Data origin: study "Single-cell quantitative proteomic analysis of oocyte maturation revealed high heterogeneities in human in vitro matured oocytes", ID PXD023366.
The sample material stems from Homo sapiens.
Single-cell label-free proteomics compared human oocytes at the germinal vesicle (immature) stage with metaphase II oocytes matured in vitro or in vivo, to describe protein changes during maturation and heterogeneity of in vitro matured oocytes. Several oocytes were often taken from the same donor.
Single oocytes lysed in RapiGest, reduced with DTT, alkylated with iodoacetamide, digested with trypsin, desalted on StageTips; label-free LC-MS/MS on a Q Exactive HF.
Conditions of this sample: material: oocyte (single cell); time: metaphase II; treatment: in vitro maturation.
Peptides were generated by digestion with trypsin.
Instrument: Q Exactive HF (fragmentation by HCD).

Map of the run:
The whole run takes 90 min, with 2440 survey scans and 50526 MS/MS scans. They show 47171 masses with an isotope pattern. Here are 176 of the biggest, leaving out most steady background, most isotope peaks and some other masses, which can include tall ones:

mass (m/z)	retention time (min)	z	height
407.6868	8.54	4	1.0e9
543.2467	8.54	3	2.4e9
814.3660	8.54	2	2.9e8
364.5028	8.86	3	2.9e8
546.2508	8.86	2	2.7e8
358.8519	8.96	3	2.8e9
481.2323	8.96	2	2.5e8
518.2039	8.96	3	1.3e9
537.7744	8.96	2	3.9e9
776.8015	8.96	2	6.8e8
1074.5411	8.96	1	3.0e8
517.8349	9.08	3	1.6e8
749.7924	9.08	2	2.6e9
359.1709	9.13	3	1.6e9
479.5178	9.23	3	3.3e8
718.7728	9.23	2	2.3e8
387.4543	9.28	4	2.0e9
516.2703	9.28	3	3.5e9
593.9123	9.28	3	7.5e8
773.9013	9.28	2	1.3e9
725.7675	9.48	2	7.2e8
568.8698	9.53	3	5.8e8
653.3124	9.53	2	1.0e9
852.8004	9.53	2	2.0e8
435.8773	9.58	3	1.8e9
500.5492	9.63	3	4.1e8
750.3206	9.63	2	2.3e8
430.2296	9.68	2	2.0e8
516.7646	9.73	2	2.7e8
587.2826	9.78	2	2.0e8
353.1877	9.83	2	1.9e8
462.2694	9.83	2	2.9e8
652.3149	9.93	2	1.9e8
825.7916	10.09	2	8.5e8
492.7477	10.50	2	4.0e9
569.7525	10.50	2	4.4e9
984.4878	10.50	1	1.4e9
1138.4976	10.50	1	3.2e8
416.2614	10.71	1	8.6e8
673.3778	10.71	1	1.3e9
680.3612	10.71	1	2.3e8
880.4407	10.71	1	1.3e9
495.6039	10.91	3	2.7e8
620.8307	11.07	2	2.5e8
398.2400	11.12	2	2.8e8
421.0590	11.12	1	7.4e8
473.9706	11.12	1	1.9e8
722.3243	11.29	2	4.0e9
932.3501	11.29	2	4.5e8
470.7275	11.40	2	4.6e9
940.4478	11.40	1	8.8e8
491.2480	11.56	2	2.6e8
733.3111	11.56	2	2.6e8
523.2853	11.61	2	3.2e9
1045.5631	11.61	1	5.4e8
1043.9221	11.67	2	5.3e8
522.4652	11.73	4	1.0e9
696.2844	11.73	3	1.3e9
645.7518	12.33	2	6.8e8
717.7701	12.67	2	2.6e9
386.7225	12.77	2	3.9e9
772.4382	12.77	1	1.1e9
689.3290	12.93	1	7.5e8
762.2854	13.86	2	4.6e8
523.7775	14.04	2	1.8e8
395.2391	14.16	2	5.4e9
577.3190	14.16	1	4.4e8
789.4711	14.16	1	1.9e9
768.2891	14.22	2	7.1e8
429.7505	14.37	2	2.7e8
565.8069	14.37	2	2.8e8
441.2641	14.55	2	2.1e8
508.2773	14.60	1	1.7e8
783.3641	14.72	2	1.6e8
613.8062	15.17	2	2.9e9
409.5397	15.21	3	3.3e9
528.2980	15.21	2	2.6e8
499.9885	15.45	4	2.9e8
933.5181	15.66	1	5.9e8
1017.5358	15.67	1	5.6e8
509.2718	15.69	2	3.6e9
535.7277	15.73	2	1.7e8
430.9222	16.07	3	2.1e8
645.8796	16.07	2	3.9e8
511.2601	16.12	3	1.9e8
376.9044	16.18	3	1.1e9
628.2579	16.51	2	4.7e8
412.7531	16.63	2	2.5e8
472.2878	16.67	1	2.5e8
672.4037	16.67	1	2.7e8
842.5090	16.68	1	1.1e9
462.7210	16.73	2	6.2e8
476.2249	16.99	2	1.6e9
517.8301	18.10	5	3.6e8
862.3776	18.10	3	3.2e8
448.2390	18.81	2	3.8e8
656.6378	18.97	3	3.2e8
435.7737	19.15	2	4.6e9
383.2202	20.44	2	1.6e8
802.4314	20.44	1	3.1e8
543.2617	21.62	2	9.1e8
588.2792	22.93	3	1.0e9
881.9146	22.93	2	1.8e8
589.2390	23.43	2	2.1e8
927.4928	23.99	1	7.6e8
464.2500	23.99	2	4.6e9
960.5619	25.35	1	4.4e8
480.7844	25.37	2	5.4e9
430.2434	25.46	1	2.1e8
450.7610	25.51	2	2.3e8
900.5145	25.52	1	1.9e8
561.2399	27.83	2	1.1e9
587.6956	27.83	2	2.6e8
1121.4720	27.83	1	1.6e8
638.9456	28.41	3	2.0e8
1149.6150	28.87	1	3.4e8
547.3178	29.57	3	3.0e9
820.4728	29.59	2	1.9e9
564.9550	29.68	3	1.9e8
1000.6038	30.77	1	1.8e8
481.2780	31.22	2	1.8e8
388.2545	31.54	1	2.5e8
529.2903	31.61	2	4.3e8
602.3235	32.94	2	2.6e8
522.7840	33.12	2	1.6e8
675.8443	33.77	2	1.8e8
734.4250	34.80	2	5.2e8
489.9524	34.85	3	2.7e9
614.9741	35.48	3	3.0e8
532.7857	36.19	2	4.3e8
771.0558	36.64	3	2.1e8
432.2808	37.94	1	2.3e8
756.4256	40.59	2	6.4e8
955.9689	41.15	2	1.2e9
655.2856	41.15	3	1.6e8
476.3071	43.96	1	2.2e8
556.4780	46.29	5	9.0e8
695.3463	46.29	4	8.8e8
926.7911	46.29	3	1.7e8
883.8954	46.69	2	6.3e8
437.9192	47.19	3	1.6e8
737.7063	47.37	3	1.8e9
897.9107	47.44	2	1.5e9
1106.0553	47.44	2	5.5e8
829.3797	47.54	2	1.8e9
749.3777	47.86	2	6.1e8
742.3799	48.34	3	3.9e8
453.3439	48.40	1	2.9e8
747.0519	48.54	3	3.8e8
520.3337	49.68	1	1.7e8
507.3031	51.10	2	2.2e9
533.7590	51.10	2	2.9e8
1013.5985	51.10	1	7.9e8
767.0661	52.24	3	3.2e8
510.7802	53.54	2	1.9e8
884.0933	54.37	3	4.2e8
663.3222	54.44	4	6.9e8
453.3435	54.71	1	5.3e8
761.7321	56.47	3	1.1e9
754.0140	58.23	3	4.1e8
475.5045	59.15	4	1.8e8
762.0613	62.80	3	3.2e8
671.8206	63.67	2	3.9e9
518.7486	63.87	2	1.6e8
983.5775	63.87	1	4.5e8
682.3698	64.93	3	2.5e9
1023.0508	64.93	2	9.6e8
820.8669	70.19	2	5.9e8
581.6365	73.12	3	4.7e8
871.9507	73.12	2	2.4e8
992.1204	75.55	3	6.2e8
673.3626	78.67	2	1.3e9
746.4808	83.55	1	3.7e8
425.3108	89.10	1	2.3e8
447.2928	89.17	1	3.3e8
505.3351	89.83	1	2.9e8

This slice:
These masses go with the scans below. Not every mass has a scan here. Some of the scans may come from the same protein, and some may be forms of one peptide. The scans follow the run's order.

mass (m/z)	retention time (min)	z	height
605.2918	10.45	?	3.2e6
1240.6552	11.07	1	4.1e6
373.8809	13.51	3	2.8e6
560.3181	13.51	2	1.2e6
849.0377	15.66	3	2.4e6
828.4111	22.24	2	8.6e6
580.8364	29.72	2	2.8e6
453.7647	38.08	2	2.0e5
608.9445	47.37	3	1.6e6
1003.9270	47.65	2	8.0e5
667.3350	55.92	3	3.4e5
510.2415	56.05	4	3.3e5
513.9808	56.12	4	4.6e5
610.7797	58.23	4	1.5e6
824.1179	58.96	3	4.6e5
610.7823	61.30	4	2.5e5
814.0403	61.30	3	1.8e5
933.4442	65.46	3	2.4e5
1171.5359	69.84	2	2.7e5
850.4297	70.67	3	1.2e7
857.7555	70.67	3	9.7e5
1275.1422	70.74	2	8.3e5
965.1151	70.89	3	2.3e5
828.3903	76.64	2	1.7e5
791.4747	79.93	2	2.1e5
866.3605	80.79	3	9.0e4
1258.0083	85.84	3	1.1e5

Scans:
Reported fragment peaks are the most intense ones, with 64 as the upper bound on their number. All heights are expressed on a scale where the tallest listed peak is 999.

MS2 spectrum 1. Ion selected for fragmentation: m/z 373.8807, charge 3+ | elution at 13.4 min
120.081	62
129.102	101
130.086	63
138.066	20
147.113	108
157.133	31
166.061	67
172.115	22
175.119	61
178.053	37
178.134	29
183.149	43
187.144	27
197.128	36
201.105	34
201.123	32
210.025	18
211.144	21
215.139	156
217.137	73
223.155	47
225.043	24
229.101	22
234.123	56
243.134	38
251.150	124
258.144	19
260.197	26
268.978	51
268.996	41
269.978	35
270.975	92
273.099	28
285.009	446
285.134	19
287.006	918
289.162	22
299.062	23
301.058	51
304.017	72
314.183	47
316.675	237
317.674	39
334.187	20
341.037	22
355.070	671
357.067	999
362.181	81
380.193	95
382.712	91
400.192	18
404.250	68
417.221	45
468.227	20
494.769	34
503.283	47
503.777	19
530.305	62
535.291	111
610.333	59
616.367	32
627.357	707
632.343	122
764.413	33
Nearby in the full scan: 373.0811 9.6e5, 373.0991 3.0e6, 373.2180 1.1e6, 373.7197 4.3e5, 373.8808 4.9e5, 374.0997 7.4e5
Candidate: LELHPLQNR
Chance of being right: 0.99
Matched peaks: y1 175.119; a2 215.139; b2 243.134; y2 289.162; y5(2+) 314.183; internal-ELH-H2O 362.181; internal-ELH 380.193; y6(2+) 382.712; y3-NH3 400.192; y3 417.221; y8-H2O(2+) 494.769; y8(2+) 503.777; y4 530.305; y5-NH3 610.333; y5 627.357; y6 764.413

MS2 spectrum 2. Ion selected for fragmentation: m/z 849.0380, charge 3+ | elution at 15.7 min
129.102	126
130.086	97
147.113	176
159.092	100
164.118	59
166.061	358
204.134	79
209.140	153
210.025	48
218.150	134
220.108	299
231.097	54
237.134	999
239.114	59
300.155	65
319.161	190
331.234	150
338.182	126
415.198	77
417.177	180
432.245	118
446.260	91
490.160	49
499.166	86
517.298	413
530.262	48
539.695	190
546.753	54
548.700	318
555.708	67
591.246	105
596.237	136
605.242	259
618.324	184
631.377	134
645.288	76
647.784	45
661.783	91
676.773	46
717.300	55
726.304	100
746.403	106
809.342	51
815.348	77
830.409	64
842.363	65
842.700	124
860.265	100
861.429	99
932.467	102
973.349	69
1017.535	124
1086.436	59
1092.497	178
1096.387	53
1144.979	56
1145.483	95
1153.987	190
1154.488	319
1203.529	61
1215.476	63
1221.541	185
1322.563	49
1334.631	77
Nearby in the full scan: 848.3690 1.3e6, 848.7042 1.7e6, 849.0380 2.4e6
Candidate: NETGGGEGIEVLKNEPYEKDGEK + an iron(III) ion in place of three protons (+52.911 Da) (site open)
Chance of being right: 0.40
Competing matches: THLRSHTGEKPYMC[Carbamidomethyl]EHEGC[Carbamidomethyl]SK with an M+1 precursor (prob. 0.10)
More than one peptide fits the precursor and some of the fragments.
Matched peaks for the leading candidate: y1-H2O 129.102; y1-NH3 130.086; y1 147.113; b14-H2O(2+) 717.300; b14(2+) 726.304; b9 815.348; b11 1096.387

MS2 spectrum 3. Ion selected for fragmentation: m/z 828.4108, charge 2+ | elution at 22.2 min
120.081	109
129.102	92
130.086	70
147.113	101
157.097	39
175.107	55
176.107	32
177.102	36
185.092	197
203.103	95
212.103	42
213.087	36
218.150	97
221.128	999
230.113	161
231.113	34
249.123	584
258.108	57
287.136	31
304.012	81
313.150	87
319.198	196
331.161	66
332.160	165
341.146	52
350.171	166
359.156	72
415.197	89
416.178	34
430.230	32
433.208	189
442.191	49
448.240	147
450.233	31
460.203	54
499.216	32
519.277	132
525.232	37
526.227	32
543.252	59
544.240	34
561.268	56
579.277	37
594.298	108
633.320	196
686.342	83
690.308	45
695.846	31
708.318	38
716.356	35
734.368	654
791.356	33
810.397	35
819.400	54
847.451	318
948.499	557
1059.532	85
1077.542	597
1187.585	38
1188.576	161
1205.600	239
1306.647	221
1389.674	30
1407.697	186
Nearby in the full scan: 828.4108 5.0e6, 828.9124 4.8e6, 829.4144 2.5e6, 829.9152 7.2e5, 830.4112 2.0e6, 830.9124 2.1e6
Candidate: TFTTQETITNAETAK
Chance of being right: 0.99
Matched peaks: imm F 120.081; y1-H2O 129.102; y1-NH3 130.086; y1 147.113; internal-TT-CO 175.107; internal-TT-H2O 185.092; internal-TT 203.103; internal-TQ-H2O 212.103; y2 218.150; a2 221.128; internal-TQ 230.113; b2-H2O 231.113; b2 249.123; internal-QE 258.108; internal-TNA 287.136; internal-TTQ-H2O 313.150; y3 319.198; internal-TTQ 331.161; b3-H2O 332.160; internal-TQE-H2O 341.146; b3 350.171; internal-TQE 359.156; internal-TNAE 416.178; y4-H2O 430.230; b4-H2O 433.208; y4 448.240; internal-TTQE 460.203; y5 519.277; b5-H2O 561.268; b5 579.277; y11-H2O(2+) 594.298; y6 633.320; b6-H2O 690.308; b6 708.318; y7-H2O 716.356; y7 734.368; b7-H2O 791.356; p-H2O(2+) 819.400; y8 847.451; y9 948.499; y10-H2O 1059.532; y10 1077.542; y11-H2O 1187.585; y11-NH3 1188.576; y11 1205.600; y12 1306.647; y13-H2O 1389.674; y13 1407.697

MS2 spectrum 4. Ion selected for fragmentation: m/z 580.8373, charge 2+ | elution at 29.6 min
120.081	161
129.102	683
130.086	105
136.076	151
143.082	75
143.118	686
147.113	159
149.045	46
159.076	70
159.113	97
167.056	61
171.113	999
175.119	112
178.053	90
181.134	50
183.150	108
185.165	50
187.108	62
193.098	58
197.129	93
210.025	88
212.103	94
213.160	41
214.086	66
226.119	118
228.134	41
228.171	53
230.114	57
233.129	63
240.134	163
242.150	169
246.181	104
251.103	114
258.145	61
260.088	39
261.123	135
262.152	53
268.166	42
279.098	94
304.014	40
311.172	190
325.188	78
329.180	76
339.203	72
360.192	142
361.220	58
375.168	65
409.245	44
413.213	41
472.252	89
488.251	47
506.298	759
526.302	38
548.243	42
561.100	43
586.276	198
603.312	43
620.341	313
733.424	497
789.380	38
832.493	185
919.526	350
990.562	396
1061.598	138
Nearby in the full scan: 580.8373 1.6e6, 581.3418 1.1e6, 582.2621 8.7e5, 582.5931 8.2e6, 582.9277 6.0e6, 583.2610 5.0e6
Candidate: VAASVLNPYVK
Chance of being right: 0.99
Matched peaks: y1-H2O 129.102; y1-NH3 130.086; imm Y 136.076; internal-AA 143.082; a2 143.118; y1 147.113; internal-AS 159.076; internal-SV-CO 159.113; b2 171.113; internal-VL-CO 185.165; internal-SV 187.108; internal-NP 212.103; internal-VL 213.160; internal-LN 228.134; y2-H2O 228.171; internal-AAS 230.114; internal-PY-CO 233.129; internal-ASV-H2O 240.134; b3 242.150; y2 246.181; internal-ASV 258.145; internal-PY 261.123; b4-H2O 311.172; internal-LNP 325.188; b4 329.180; internal-PYV 360.192; internal-NPY 375.168; y3 409.245; internal-LNPY 488.251; y4 506.298; y5-NH3 603.312; y5 620.341; y6 733.424; y7 832.493; y8 919.526; y9 990.562; y10 1061.598

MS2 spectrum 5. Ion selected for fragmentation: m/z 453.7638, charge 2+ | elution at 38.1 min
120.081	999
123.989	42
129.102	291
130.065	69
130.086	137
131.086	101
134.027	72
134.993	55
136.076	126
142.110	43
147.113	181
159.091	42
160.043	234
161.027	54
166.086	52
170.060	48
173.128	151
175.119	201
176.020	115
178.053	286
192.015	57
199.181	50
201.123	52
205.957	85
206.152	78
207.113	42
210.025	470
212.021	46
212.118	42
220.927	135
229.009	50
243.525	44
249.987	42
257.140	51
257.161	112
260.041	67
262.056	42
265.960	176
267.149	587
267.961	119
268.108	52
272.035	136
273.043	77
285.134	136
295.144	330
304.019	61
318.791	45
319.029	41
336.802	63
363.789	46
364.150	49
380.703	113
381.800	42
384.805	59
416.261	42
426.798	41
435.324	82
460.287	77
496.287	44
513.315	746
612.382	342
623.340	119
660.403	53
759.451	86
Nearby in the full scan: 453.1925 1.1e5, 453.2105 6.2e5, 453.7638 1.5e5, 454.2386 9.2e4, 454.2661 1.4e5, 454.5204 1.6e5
Candidate: FFVPLQR
Chance of being right: 0.98
Matched peaks: imm F 120.081; y1 175.119; y4(2+) 257.161; a2 267.149; b2 295.144; y3 416.261; y4-NH3 496.287; y4 513.315; y5 612.382; y6 759.451

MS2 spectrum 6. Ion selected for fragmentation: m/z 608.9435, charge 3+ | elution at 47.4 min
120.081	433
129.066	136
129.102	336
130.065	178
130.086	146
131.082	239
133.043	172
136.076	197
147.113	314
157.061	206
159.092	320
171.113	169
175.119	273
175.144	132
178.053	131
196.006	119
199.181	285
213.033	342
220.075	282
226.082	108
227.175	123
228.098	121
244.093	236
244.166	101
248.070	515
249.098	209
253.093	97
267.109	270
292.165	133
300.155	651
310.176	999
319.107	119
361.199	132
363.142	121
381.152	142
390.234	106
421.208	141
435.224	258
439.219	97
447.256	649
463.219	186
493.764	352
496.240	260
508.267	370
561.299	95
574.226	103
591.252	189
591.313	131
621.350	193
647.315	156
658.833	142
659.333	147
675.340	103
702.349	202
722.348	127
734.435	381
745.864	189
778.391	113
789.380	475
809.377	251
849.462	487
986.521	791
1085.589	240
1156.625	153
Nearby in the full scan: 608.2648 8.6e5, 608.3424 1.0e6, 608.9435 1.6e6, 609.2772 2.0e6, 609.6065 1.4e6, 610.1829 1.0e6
Candidate: SC[Carbamidomethyl]SSSC[Carbamidomethyl]AVHDLIFWR
Chance of being right: 0.99
Matched peaks: imm F 120.081; imm C(cam) 133.043; imm W 159.092; y1 175.119; a2 220.075; b2 248.070; internal-SC[Carbamidomethyl]A 319.107; y2 361.199; y7(2+) 493.764; y3 508.267; y4 621.350; y10(2+) 658.833; y10(2+) 13C 659.333; y11(2+) 702.349; y5 734.435; y12(2+) 745.864; y13(2+) 789.380; y6 849.462; y7 986.521; y8 1085.589; y9 1156.625

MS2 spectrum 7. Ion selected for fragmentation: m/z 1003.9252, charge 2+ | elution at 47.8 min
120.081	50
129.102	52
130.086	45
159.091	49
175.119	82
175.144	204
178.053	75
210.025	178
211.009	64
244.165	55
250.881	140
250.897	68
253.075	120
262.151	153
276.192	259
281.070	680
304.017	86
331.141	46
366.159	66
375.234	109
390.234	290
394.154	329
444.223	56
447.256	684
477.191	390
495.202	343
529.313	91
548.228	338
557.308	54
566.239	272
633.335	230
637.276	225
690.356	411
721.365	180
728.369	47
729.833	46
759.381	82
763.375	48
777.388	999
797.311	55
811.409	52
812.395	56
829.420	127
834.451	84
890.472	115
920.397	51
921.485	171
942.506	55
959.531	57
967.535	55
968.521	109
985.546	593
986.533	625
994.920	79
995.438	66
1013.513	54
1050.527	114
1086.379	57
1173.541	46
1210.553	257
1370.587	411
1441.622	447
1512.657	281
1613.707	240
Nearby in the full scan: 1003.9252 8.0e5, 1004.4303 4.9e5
Candidate: C[Pyro-carbamidomethyl]HLTAAC[Carbamidomethyl]C[Carbamidomethyl]ESLSC[Carbamidomethyl]VISR
Chance of being right: 0.40
Matched peaks: y1 175.119; a2 253.075; y2 262.151; b2 281.070; a3 366.159; y3 375.234; b3 394.154; b4-H2O 477.191; b4 495.202; b5-H2O 548.228; b5 566.239; b6 637.276; y6 721.365; b7 797.311; y7 834.451; y8 921.485; p-H2O(2+) 994.920; y9 1050.527; b9 1086.379; y10 1210.553; y11 1370.587; y12 1441.622; y13 1512.657; y14 1613.707

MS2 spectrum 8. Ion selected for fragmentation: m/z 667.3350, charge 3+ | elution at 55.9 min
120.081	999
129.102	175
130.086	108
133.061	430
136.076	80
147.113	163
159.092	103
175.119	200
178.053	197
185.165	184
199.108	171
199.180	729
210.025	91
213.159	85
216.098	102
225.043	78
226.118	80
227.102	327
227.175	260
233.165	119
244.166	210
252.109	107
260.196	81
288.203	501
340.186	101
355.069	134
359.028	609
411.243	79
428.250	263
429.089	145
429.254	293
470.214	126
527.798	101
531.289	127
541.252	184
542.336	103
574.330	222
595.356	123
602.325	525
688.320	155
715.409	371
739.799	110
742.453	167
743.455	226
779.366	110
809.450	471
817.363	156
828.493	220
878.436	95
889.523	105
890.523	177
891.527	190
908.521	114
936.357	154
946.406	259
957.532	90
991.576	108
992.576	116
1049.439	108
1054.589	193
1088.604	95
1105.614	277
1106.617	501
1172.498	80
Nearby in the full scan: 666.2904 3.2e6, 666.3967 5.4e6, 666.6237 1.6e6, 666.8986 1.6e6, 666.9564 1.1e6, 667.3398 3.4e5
Candidate: GGHFAAFEEPELLAQDIR
Chance of being right: 0.99
Matched peaks: imm F 120.081; y1 175.119; b3 252.109; y2 288.203; internal-PEL 340.186; b5 470.214; y9(2+) 527.798; y4 531.289; b6 541.252; y5 602.325; b7 688.320; y6 715.409; b8 817.363; y7 828.493; b9 946.406; y8 957.532; y9 1054.589; b11 1172.498

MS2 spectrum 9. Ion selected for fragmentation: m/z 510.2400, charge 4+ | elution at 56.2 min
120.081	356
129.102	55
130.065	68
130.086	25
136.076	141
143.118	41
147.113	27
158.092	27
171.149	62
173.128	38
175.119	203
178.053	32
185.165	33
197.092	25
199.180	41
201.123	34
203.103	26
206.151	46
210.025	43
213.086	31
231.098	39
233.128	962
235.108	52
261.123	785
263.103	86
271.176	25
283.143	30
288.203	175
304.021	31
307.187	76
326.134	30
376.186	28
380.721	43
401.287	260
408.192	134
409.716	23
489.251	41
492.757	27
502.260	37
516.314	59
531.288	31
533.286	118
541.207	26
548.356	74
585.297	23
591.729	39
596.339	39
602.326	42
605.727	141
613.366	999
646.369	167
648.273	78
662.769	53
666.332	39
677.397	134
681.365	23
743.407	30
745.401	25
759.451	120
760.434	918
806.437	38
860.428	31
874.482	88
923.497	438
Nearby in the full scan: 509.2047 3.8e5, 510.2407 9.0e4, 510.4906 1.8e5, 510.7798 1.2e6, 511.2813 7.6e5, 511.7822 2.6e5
Candidate: GGHFAAFEEPELLAQDIR plus a calcium ion in place of two protons (+37.947 Da), site not determined
Chance of being right: 0.40
Matched peaks: imm F 120.081; y1-NH3 158.092; y1 175.119; y2-NH3 271.176; y2 288.203; y4 531.288; b10(2+) 541.207; y5-NH3 585.297; y5 602.326; b11(2+) 605.727

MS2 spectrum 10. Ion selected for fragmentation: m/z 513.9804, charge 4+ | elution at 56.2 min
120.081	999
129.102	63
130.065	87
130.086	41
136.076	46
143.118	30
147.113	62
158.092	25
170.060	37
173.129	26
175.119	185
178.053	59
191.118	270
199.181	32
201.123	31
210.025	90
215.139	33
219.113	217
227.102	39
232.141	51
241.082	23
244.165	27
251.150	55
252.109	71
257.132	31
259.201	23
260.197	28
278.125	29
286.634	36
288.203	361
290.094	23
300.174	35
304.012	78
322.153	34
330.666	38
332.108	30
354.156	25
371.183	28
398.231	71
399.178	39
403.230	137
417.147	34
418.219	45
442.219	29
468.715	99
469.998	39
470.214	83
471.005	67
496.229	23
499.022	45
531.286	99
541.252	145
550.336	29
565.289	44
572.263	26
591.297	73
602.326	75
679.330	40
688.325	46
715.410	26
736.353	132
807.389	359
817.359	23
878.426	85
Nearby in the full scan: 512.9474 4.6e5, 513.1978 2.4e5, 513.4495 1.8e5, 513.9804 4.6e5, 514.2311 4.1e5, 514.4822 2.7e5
Against scan 8, this peptide measures about 52.91 Da heavier. Shared peaks include scan 8's b5, b6, b7, y1, y2, y4, y5 and y6.
Candidate: GGHFAAFEEPELLAQDIR and an iron(III) ion in place of three protons (+52.911 Da), position not fixed by the fragments
Chance of being right: 0.90
Matched peaks: imm F 120.081; y1-NH3 158.092; y1 175.119; internal-FA-CO 191.118; internal-FA 219.113; internal-EP 227.102; b3 252.109; y2 288.203; a4 371.183; b4 399.178; y3 403.230; a5 442.219; b5 470.214; y4 531.286; b6 541.252; y5 602.326; b7 688.325; y6 715.410

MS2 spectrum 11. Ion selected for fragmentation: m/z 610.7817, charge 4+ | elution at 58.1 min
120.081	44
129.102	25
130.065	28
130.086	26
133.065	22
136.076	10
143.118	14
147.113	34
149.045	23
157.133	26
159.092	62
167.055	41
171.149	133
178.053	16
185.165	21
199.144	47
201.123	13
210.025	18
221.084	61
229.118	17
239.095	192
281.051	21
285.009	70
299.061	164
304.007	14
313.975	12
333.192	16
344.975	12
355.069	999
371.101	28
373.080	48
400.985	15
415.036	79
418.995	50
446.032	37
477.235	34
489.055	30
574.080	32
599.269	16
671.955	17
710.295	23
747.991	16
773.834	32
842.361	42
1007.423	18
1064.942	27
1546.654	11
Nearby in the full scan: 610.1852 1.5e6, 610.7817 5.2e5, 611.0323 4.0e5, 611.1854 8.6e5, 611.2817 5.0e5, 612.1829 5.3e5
Candidate: VVIDGSWHSFDEDDRYWWK
Chance of being right: 0.99
Matched peaks: imm F 120.081; y1-H2O 129.102; y1-NH3 130.086; imm Y 136.076; y1 147.113; imm W 159.092; a2 171.149; b2 199.144; y2 333.192; y6(2+) 477.235; y8(2+) 599.269; y15(3+) 671.955; y16(3+) 710.295; y17(3+) 747.991; y11(2+) 773.834; y12(2+) 842.361; y15(2+) 1007.423; y16(2+) 1064.942; y11 1546.654

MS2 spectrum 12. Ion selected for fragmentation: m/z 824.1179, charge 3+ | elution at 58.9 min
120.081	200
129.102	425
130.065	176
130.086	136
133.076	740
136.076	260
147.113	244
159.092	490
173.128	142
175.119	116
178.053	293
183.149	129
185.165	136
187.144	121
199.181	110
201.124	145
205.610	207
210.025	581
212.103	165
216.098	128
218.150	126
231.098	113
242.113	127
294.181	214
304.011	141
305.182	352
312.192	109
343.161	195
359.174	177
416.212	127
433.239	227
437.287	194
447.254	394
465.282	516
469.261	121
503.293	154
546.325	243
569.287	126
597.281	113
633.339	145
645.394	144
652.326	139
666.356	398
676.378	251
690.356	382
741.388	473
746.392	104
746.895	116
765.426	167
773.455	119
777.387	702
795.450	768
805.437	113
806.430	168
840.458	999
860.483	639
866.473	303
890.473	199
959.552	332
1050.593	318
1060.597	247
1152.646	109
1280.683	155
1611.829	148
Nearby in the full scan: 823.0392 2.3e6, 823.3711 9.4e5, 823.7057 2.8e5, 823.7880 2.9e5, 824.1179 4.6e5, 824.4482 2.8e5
Candidate: STATISGLKPGVDYTITVYAVTGR
Chance of being right: 0.90
Matched peaks: imm Y 136.076; y1 175.119; b3-H2O 242.113; b4-H2O 343.161; y5 503.293; y6 666.356; b15(2+) 746.392; b15(2+) 13C 746.895; y7 765.426; y15(2+) 806.430; y8 866.473; y15 1611.829

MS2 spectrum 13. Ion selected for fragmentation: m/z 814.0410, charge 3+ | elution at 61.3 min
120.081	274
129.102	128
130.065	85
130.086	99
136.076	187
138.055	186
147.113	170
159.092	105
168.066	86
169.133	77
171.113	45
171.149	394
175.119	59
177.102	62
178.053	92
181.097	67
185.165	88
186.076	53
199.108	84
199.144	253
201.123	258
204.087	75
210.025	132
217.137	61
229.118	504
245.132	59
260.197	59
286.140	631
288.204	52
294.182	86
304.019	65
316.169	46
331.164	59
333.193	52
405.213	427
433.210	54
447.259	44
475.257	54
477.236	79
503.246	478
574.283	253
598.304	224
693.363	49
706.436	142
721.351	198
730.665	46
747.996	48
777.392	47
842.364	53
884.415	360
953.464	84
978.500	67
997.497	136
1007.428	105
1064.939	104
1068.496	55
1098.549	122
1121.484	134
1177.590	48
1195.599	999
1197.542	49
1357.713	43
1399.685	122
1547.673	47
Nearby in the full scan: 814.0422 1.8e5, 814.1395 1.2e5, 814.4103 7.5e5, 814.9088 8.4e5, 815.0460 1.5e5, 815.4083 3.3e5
Same neutral mass as scan 11, in a different charge state, but 3 min later. Recurring here: scan 11's b2, y1, y2, y6(2+), y12(2+), y15(2+), y16(2+) and y17(3+).
Candidate: VVIDGSWHSFDEDDRYWWK
Chance of being right: 0.99
Matched peaks: imm F 120.081; y1-H2O 129.102; y1-NH3 130.086; imm Y 136.076; y1 147.113; imm W 159.092; a2 171.149; b2 199.144; internal-IDG 286.140; y2-NH3 316.169; y2 333.193; y6(2+) 477.236; y17(3+) 747.996; y12(2+) 842.364; y6 953.464; y15(2+) 1007.428; y16(2+) 1064.939; y7 1068.496; y17(2+) 1121.484; y8 1197.542

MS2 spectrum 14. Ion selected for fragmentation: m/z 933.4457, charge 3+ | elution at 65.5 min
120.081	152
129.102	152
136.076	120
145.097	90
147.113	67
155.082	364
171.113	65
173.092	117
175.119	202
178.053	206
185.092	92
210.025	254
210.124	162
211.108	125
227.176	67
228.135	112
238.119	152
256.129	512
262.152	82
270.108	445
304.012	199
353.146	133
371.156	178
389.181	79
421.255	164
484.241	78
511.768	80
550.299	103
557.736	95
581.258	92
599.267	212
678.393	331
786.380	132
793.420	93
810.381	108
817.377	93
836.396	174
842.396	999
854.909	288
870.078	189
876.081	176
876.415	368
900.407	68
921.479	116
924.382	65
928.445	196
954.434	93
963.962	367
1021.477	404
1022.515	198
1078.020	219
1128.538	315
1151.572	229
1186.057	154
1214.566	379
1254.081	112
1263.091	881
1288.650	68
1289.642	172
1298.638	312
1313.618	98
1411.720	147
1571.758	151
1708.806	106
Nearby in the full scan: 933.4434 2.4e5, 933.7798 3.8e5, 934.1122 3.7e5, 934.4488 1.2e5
Candidate: ATTPGDTLDAFHC[Carbamidomethyl]LFETQDKEFVR
Chance of being right: 0.99
Matched peaks: imm F 120.081; a2 145.097; b2-H2O 155.082; b2 173.092; y1 175.119; b3-H2O 256.129; internal-PGD 270.108; internal-TPGD 371.156; y3 421.255; internal-PGDTL 484.241; y8(2+) 511.768; y4 550.299; internal-PGDTLD 599.267; y5 678.393; y12(2+) 786.380; y6 793.420; y21(3+) 842.396; y13(2+) 854.909; y22(3+) 876.081; y22(3+) 13C 876.415; y7 921.479; y14(2+) 928.445; y15(2+) 963.962; y16(2+) 1021.477; y17(2+) 1078.020; y18(2+) 1128.538; y9 1151.572; y19(2+) 1186.057; y20(2+) 1214.566; y10 1298.638; y22(2+) 1313.618; y11 1411.720; y12 1571.758; y13 1708.806

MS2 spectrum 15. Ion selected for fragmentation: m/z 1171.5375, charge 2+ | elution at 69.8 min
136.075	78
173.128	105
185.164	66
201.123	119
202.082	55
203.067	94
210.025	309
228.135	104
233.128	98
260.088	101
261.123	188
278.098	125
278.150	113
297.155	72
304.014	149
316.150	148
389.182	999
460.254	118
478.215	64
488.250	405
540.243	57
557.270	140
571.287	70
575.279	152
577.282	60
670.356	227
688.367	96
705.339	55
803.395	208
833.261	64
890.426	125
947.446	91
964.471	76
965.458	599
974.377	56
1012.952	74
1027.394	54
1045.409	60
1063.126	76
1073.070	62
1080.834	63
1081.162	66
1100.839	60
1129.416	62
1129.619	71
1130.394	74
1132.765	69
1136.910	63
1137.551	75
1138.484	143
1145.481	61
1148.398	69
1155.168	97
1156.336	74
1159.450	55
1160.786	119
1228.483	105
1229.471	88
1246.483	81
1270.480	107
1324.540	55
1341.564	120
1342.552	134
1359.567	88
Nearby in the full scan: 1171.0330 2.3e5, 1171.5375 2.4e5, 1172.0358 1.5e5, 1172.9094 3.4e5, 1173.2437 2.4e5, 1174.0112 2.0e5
Candidate: EVTEEVANKVSC[Carbamidomethyl]AMTDEIC[Carbamidomethyl]R with an M+1 precursor
Chance of being right: 0.60
Matched peaks: a2 201.123; y4 577.282; y11-NH3 1324.540; y11 1341.564

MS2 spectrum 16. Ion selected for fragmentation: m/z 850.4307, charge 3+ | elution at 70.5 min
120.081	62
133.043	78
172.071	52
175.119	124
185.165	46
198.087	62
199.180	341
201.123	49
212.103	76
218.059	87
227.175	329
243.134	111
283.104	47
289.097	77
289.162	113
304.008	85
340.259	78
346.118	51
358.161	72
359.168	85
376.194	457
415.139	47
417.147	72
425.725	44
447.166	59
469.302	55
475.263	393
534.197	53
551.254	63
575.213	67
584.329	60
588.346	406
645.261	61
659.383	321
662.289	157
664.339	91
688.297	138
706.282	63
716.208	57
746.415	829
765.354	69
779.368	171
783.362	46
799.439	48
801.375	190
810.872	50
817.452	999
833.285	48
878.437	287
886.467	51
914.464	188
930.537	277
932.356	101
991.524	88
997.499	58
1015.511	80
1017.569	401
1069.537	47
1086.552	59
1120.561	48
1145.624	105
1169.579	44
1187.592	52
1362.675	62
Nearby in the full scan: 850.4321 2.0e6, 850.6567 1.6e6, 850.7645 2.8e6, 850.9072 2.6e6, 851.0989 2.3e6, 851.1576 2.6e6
Candidate: LILEDC[Carbamidomethyl]GITATGC[Carbamidomethyl]QSLASALVSNR
Chance of being right: 0.99
Matched peaks: imm C(cam) 133.043; y1 175.119; a2 199.180; internal-SL 201.123; internal-C[Carbamidomethyl]G 218.059; b2 227.175; internal-LE 243.134; internal-C[Carbamidomethyl]Q 289.097; y2 289.162; b3 340.259; internal-GC[Carbamidomethyl]Q 346.118; internal-LED 358.161; y3-NH3 359.168; y3 376.194; internal-TGC[Carbamidomethyl]Q 447.166; b4 469.302; y4 475.263; b5 584.329; y5 588.346; y6 659.383; y7 746.415; y8-H2O 799.439; b7 801.375; y8 817.452; a8 886.467; b8 914.464; y9 930.537; b9-H2O 997.499; b9 1015.511; y10 1017.569; b10 1086.552; y11 1145.624; b11-H2O 1169.579; b11 1187.592; y13 1362.675

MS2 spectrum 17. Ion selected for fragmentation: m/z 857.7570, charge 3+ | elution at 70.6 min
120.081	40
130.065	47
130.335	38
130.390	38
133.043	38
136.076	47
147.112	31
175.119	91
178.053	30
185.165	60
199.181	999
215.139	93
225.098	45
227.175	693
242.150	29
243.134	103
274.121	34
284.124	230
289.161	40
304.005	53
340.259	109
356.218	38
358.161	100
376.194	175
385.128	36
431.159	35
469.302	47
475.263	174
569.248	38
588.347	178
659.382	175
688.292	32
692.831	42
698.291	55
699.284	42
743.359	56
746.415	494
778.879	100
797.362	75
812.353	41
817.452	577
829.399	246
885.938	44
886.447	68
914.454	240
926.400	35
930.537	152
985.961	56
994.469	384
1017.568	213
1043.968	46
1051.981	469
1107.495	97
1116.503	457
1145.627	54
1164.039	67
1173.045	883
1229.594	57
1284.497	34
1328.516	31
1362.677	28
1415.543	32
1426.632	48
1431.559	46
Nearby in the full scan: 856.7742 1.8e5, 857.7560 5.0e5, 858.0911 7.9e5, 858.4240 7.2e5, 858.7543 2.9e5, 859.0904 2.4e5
Candidate: unknown

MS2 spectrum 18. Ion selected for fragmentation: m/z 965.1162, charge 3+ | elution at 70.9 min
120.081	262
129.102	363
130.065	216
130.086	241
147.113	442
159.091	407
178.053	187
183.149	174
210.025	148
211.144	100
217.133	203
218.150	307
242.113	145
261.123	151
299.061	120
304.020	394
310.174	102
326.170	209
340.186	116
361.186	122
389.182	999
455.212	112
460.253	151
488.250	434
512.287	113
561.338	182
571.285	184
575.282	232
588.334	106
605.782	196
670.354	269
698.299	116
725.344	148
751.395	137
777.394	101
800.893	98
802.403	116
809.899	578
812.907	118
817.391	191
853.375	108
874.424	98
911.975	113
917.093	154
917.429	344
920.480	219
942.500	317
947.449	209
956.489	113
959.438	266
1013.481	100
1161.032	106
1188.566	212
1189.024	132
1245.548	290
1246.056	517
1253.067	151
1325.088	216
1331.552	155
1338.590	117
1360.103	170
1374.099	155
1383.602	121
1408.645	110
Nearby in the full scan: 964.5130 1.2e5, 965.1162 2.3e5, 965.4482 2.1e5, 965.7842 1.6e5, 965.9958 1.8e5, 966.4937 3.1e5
Candidate: none found

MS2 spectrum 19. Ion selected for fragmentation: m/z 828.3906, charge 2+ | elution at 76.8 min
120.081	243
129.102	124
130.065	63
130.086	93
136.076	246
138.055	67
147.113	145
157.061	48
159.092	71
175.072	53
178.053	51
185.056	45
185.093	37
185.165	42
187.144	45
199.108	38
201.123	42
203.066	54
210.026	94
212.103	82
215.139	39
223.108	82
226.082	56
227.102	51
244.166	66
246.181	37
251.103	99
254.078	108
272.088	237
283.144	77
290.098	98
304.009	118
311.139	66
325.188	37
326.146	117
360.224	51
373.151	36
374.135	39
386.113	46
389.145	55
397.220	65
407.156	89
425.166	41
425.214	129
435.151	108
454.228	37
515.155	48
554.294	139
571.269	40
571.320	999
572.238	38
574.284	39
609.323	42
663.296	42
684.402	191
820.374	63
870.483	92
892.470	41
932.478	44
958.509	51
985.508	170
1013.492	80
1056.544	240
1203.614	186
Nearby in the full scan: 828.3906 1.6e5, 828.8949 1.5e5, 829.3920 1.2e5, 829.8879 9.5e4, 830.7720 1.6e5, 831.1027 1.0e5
Candidate: N[Deamidated]SSYFADWLPNNVK
Chance of being right: 0.98
Matched peaks: imm F 120.081; y1-H2O 129.102; y1-NH3 130.086; imm Y 136.076; y1 147.113; imm W 159.092; a2 175.072; b2-H2O 185.056; b2 203.066; internal-PN 212.103; internal-SY-CO 223.108; y2 246.181; internal-SY 251.103; b3-H2O 272.088; internal-YF-CO 283.144; b3 290.098; internal-YF 311.139; internal-LPN 325.188; internal-PNN 326.146; y3 360.224; internal-ADW 373.151; internal-PNNV 425.214; b4-H2O 435.151; y5-NH3 554.294; y5 571.320; y6 684.402; y7 870.483; y8 985.508; y9 1056.544; y10 1203.614

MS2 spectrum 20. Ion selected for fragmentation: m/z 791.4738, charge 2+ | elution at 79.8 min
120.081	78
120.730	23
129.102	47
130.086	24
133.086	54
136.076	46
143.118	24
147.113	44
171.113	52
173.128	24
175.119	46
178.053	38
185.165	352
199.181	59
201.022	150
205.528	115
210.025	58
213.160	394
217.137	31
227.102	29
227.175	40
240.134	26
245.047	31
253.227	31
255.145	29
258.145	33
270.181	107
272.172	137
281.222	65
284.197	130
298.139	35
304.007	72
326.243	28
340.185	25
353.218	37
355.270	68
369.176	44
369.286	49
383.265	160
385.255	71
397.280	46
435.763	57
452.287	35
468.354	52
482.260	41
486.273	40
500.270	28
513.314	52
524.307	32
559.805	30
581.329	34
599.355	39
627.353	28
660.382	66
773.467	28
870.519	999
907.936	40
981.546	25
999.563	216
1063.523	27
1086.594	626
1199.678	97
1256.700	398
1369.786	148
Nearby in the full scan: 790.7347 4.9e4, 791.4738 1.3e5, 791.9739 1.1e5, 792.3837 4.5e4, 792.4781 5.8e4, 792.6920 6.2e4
Candidate: VLLGLSEPIFQLPR
Chance of being right: 0.99
Matched peaks: imm F 120.081; internal-LG-CO 143.118; internal-LG 171.113; y1 175.119; a2 185.165; internal-LL-CO 199.181; b2 213.160; internal-EP 227.102; internal-LL 227.175; internal-GLS-H2O 240.134; y2-NH3 255.145; internal-GLS 258.145; y2 272.172; internal-LLG 284.197; b3 326.243; internal-EPI 340.185; a4 355.270; b4 383.265; y3 385.255; internal-LLGL 397.280; y7(2+) 435.763; internal-PIFQ 486.273; y4 513.314; internal-PIFQL 599.355; y5 660.382; y6 773.467; y7 870.519; y8-H2O 981.546; y8 999.563; y9 1086.594; y10 1199.678; y11 1256.700; y12 1369.786

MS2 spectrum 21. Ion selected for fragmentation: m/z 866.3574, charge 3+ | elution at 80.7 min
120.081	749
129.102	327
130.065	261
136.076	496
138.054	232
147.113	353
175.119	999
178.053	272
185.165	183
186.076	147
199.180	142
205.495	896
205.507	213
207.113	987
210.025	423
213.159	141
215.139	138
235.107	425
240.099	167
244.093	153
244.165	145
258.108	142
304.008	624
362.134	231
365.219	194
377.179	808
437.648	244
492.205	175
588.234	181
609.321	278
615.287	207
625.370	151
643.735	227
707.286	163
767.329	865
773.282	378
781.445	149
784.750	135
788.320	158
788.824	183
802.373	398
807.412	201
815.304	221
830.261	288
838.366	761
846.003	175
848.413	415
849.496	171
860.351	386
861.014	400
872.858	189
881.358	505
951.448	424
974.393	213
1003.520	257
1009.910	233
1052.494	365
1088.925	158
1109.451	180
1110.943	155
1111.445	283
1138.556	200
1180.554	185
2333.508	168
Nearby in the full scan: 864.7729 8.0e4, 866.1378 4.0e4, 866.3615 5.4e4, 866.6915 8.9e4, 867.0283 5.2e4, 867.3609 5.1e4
Candidate: SFENTAADWPEMQTLAGAFDSDR with a calcium ion in place of two protons (+37.947 Da) (unlocalised)
Chance of being right: 0.90
Matched peaks: imm F 120.081; y1 175.119; a2 207.113; internal-TL 215.139; b2 235.107; internal-EN 244.093; internal-AAD 258.108; y3 377.179; y4 492.205; y7 767.329; y14(2+) 788.320; y14(2+) 13C 788.824; y8 838.366; p-H2O(3+) 860.351; y15-NH3(2+) 872.858; y15(2+) 881.358; y9 951.448; y17(2+) 974.393; y18(2+) 1009.910; y10 1052.494; y11 1180.554

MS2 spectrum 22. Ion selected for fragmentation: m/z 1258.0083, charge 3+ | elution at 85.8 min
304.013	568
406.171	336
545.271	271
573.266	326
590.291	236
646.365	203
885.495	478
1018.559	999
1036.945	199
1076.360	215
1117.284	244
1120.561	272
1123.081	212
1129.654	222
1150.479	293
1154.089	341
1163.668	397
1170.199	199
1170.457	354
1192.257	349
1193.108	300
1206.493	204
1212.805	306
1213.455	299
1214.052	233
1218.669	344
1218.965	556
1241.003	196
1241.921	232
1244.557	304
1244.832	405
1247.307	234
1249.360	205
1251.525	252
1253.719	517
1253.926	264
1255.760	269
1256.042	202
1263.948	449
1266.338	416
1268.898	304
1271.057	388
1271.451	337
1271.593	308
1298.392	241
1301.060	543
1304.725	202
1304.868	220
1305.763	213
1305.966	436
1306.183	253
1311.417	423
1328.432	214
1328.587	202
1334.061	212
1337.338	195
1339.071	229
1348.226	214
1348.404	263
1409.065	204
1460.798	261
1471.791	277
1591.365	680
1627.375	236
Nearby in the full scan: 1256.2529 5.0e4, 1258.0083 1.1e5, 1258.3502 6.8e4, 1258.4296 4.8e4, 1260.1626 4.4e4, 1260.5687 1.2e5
Candidate: NSFGLAPAAPLQVHAPLSPNQTVEISLPLSTVGSVMK with an M+1 precursor
Chance of being right: 0.50
Competing matches: NSFGLAPAAPLQVHAPLSPN[Deamidated]QTVEISLPLSTVGSVMK (prob. 0.05)
Matched peaks for the leading candidate: b4 406.171; b6-NH3 573.266; b6 590.291; y10 1018.559; y12 1218.669; y14 1460.798; y28(2+) 1471.791; y31(2+) 1591.365

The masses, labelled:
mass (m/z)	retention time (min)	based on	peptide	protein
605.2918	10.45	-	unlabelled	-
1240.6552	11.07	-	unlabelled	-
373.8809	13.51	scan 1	LELHPLQNR	EIF4E1B
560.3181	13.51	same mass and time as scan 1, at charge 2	LELHPLQNR	EIF4E1B
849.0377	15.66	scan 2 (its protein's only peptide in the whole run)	NETGGGEGIEVLKNEPYEKDGEK with an iron(III) ion in place of three protons (+52.911 Da) (unlocalised) (only a guess)	PITPNB, if the peptide is right (rests on one peptide)
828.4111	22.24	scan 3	TFTTQETITNAETAK	GPI
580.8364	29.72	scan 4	VAASVLNPYVK	ATP5PO
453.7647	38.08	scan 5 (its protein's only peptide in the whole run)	FFVPLQR	HENMT1 (rests on one peptide)
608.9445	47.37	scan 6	SC[Carbamidomethyl]SSSC[Carbamidomethyl]AVHDLIFWR	RTN3 (or a close relative)
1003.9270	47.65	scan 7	C[Pyro-carbamidomethyl]HLTAAC[Carbamidomethyl]C[Carbamidomethyl]ESLSC[Carbamidomethyl]VISR (only a guess)	NLRP5, if the peptide is right
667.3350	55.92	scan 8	GGHFAAFEEPELLAQDIR	EPHX1
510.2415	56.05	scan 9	GGHFAAFEEPELLAQDIR + a calcium ion in place of two protons (+37.947 Da) (site open) (only a guess)	EPHX1, if the peptide is right
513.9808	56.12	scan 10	GGHFAAFEEPELLAQDIR, carrying an iron(III) ion in place of three protons (+52.911 Da) at an undetermined site	EPHX1
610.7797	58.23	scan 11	VVIDGSWHSFDEDDRYWWK	NLRP5
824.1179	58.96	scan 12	STATISGLKPGVDYTITVYAVTGR	FN1
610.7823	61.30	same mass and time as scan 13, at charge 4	VVIDGSWHSFDEDDRYWWK	NLRP5
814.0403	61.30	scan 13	VVIDGSWHSFDEDDRYWWK	NLRP5
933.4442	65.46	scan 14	ATTPGDTLDAFHC[Carbamidomethyl]LFETQDKEFVR	NLRP5
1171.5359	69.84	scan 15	EVTEEVANKVSC[Carbamidomethyl]AMTDEIC[Carbamidomethyl]R with an M+1 precursor (uncertain)	MFN1, if the peptide is right
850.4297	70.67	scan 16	LILEDC[Carbamidomethyl]GITATGC[Carbamidomethyl]QSLASALVSNR	NLRP5
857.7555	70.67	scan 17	unlabelled	-
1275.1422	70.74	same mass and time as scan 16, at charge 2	LILEDC[Carbamidomethyl]GITATGC[Carbamidomethyl]QSLASALVSNR	NLRP5
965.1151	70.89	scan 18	unlabelled	-
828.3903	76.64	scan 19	N[Deamidated]SSYFADWLPNNVK	TUBB8
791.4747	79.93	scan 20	VLLGLSEPIFQLPR	MFN1
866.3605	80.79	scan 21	SFENTAADWPEMQTLAGAFDSDR with a calcium ion in place of two protons (+37.947 Da); the site is not settled	NLRP5
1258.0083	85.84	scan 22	NSFGLAPAAPLQVHAPLSPNQTVEISLPLSTVGSVMK with an M+1 precursor (uncertain)	AP1B1, if the peptide is right

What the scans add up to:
- Scans 11, 13, 14, 16 and 21: 4 peptides of NACHT, LRR and PYD domains-containing protein 5 (NLRP5, P59047). These scans cover residues 252-274, 678-701, 928-951 and 1181-1199 of its 1200 residues. Scan 7 may belong here too.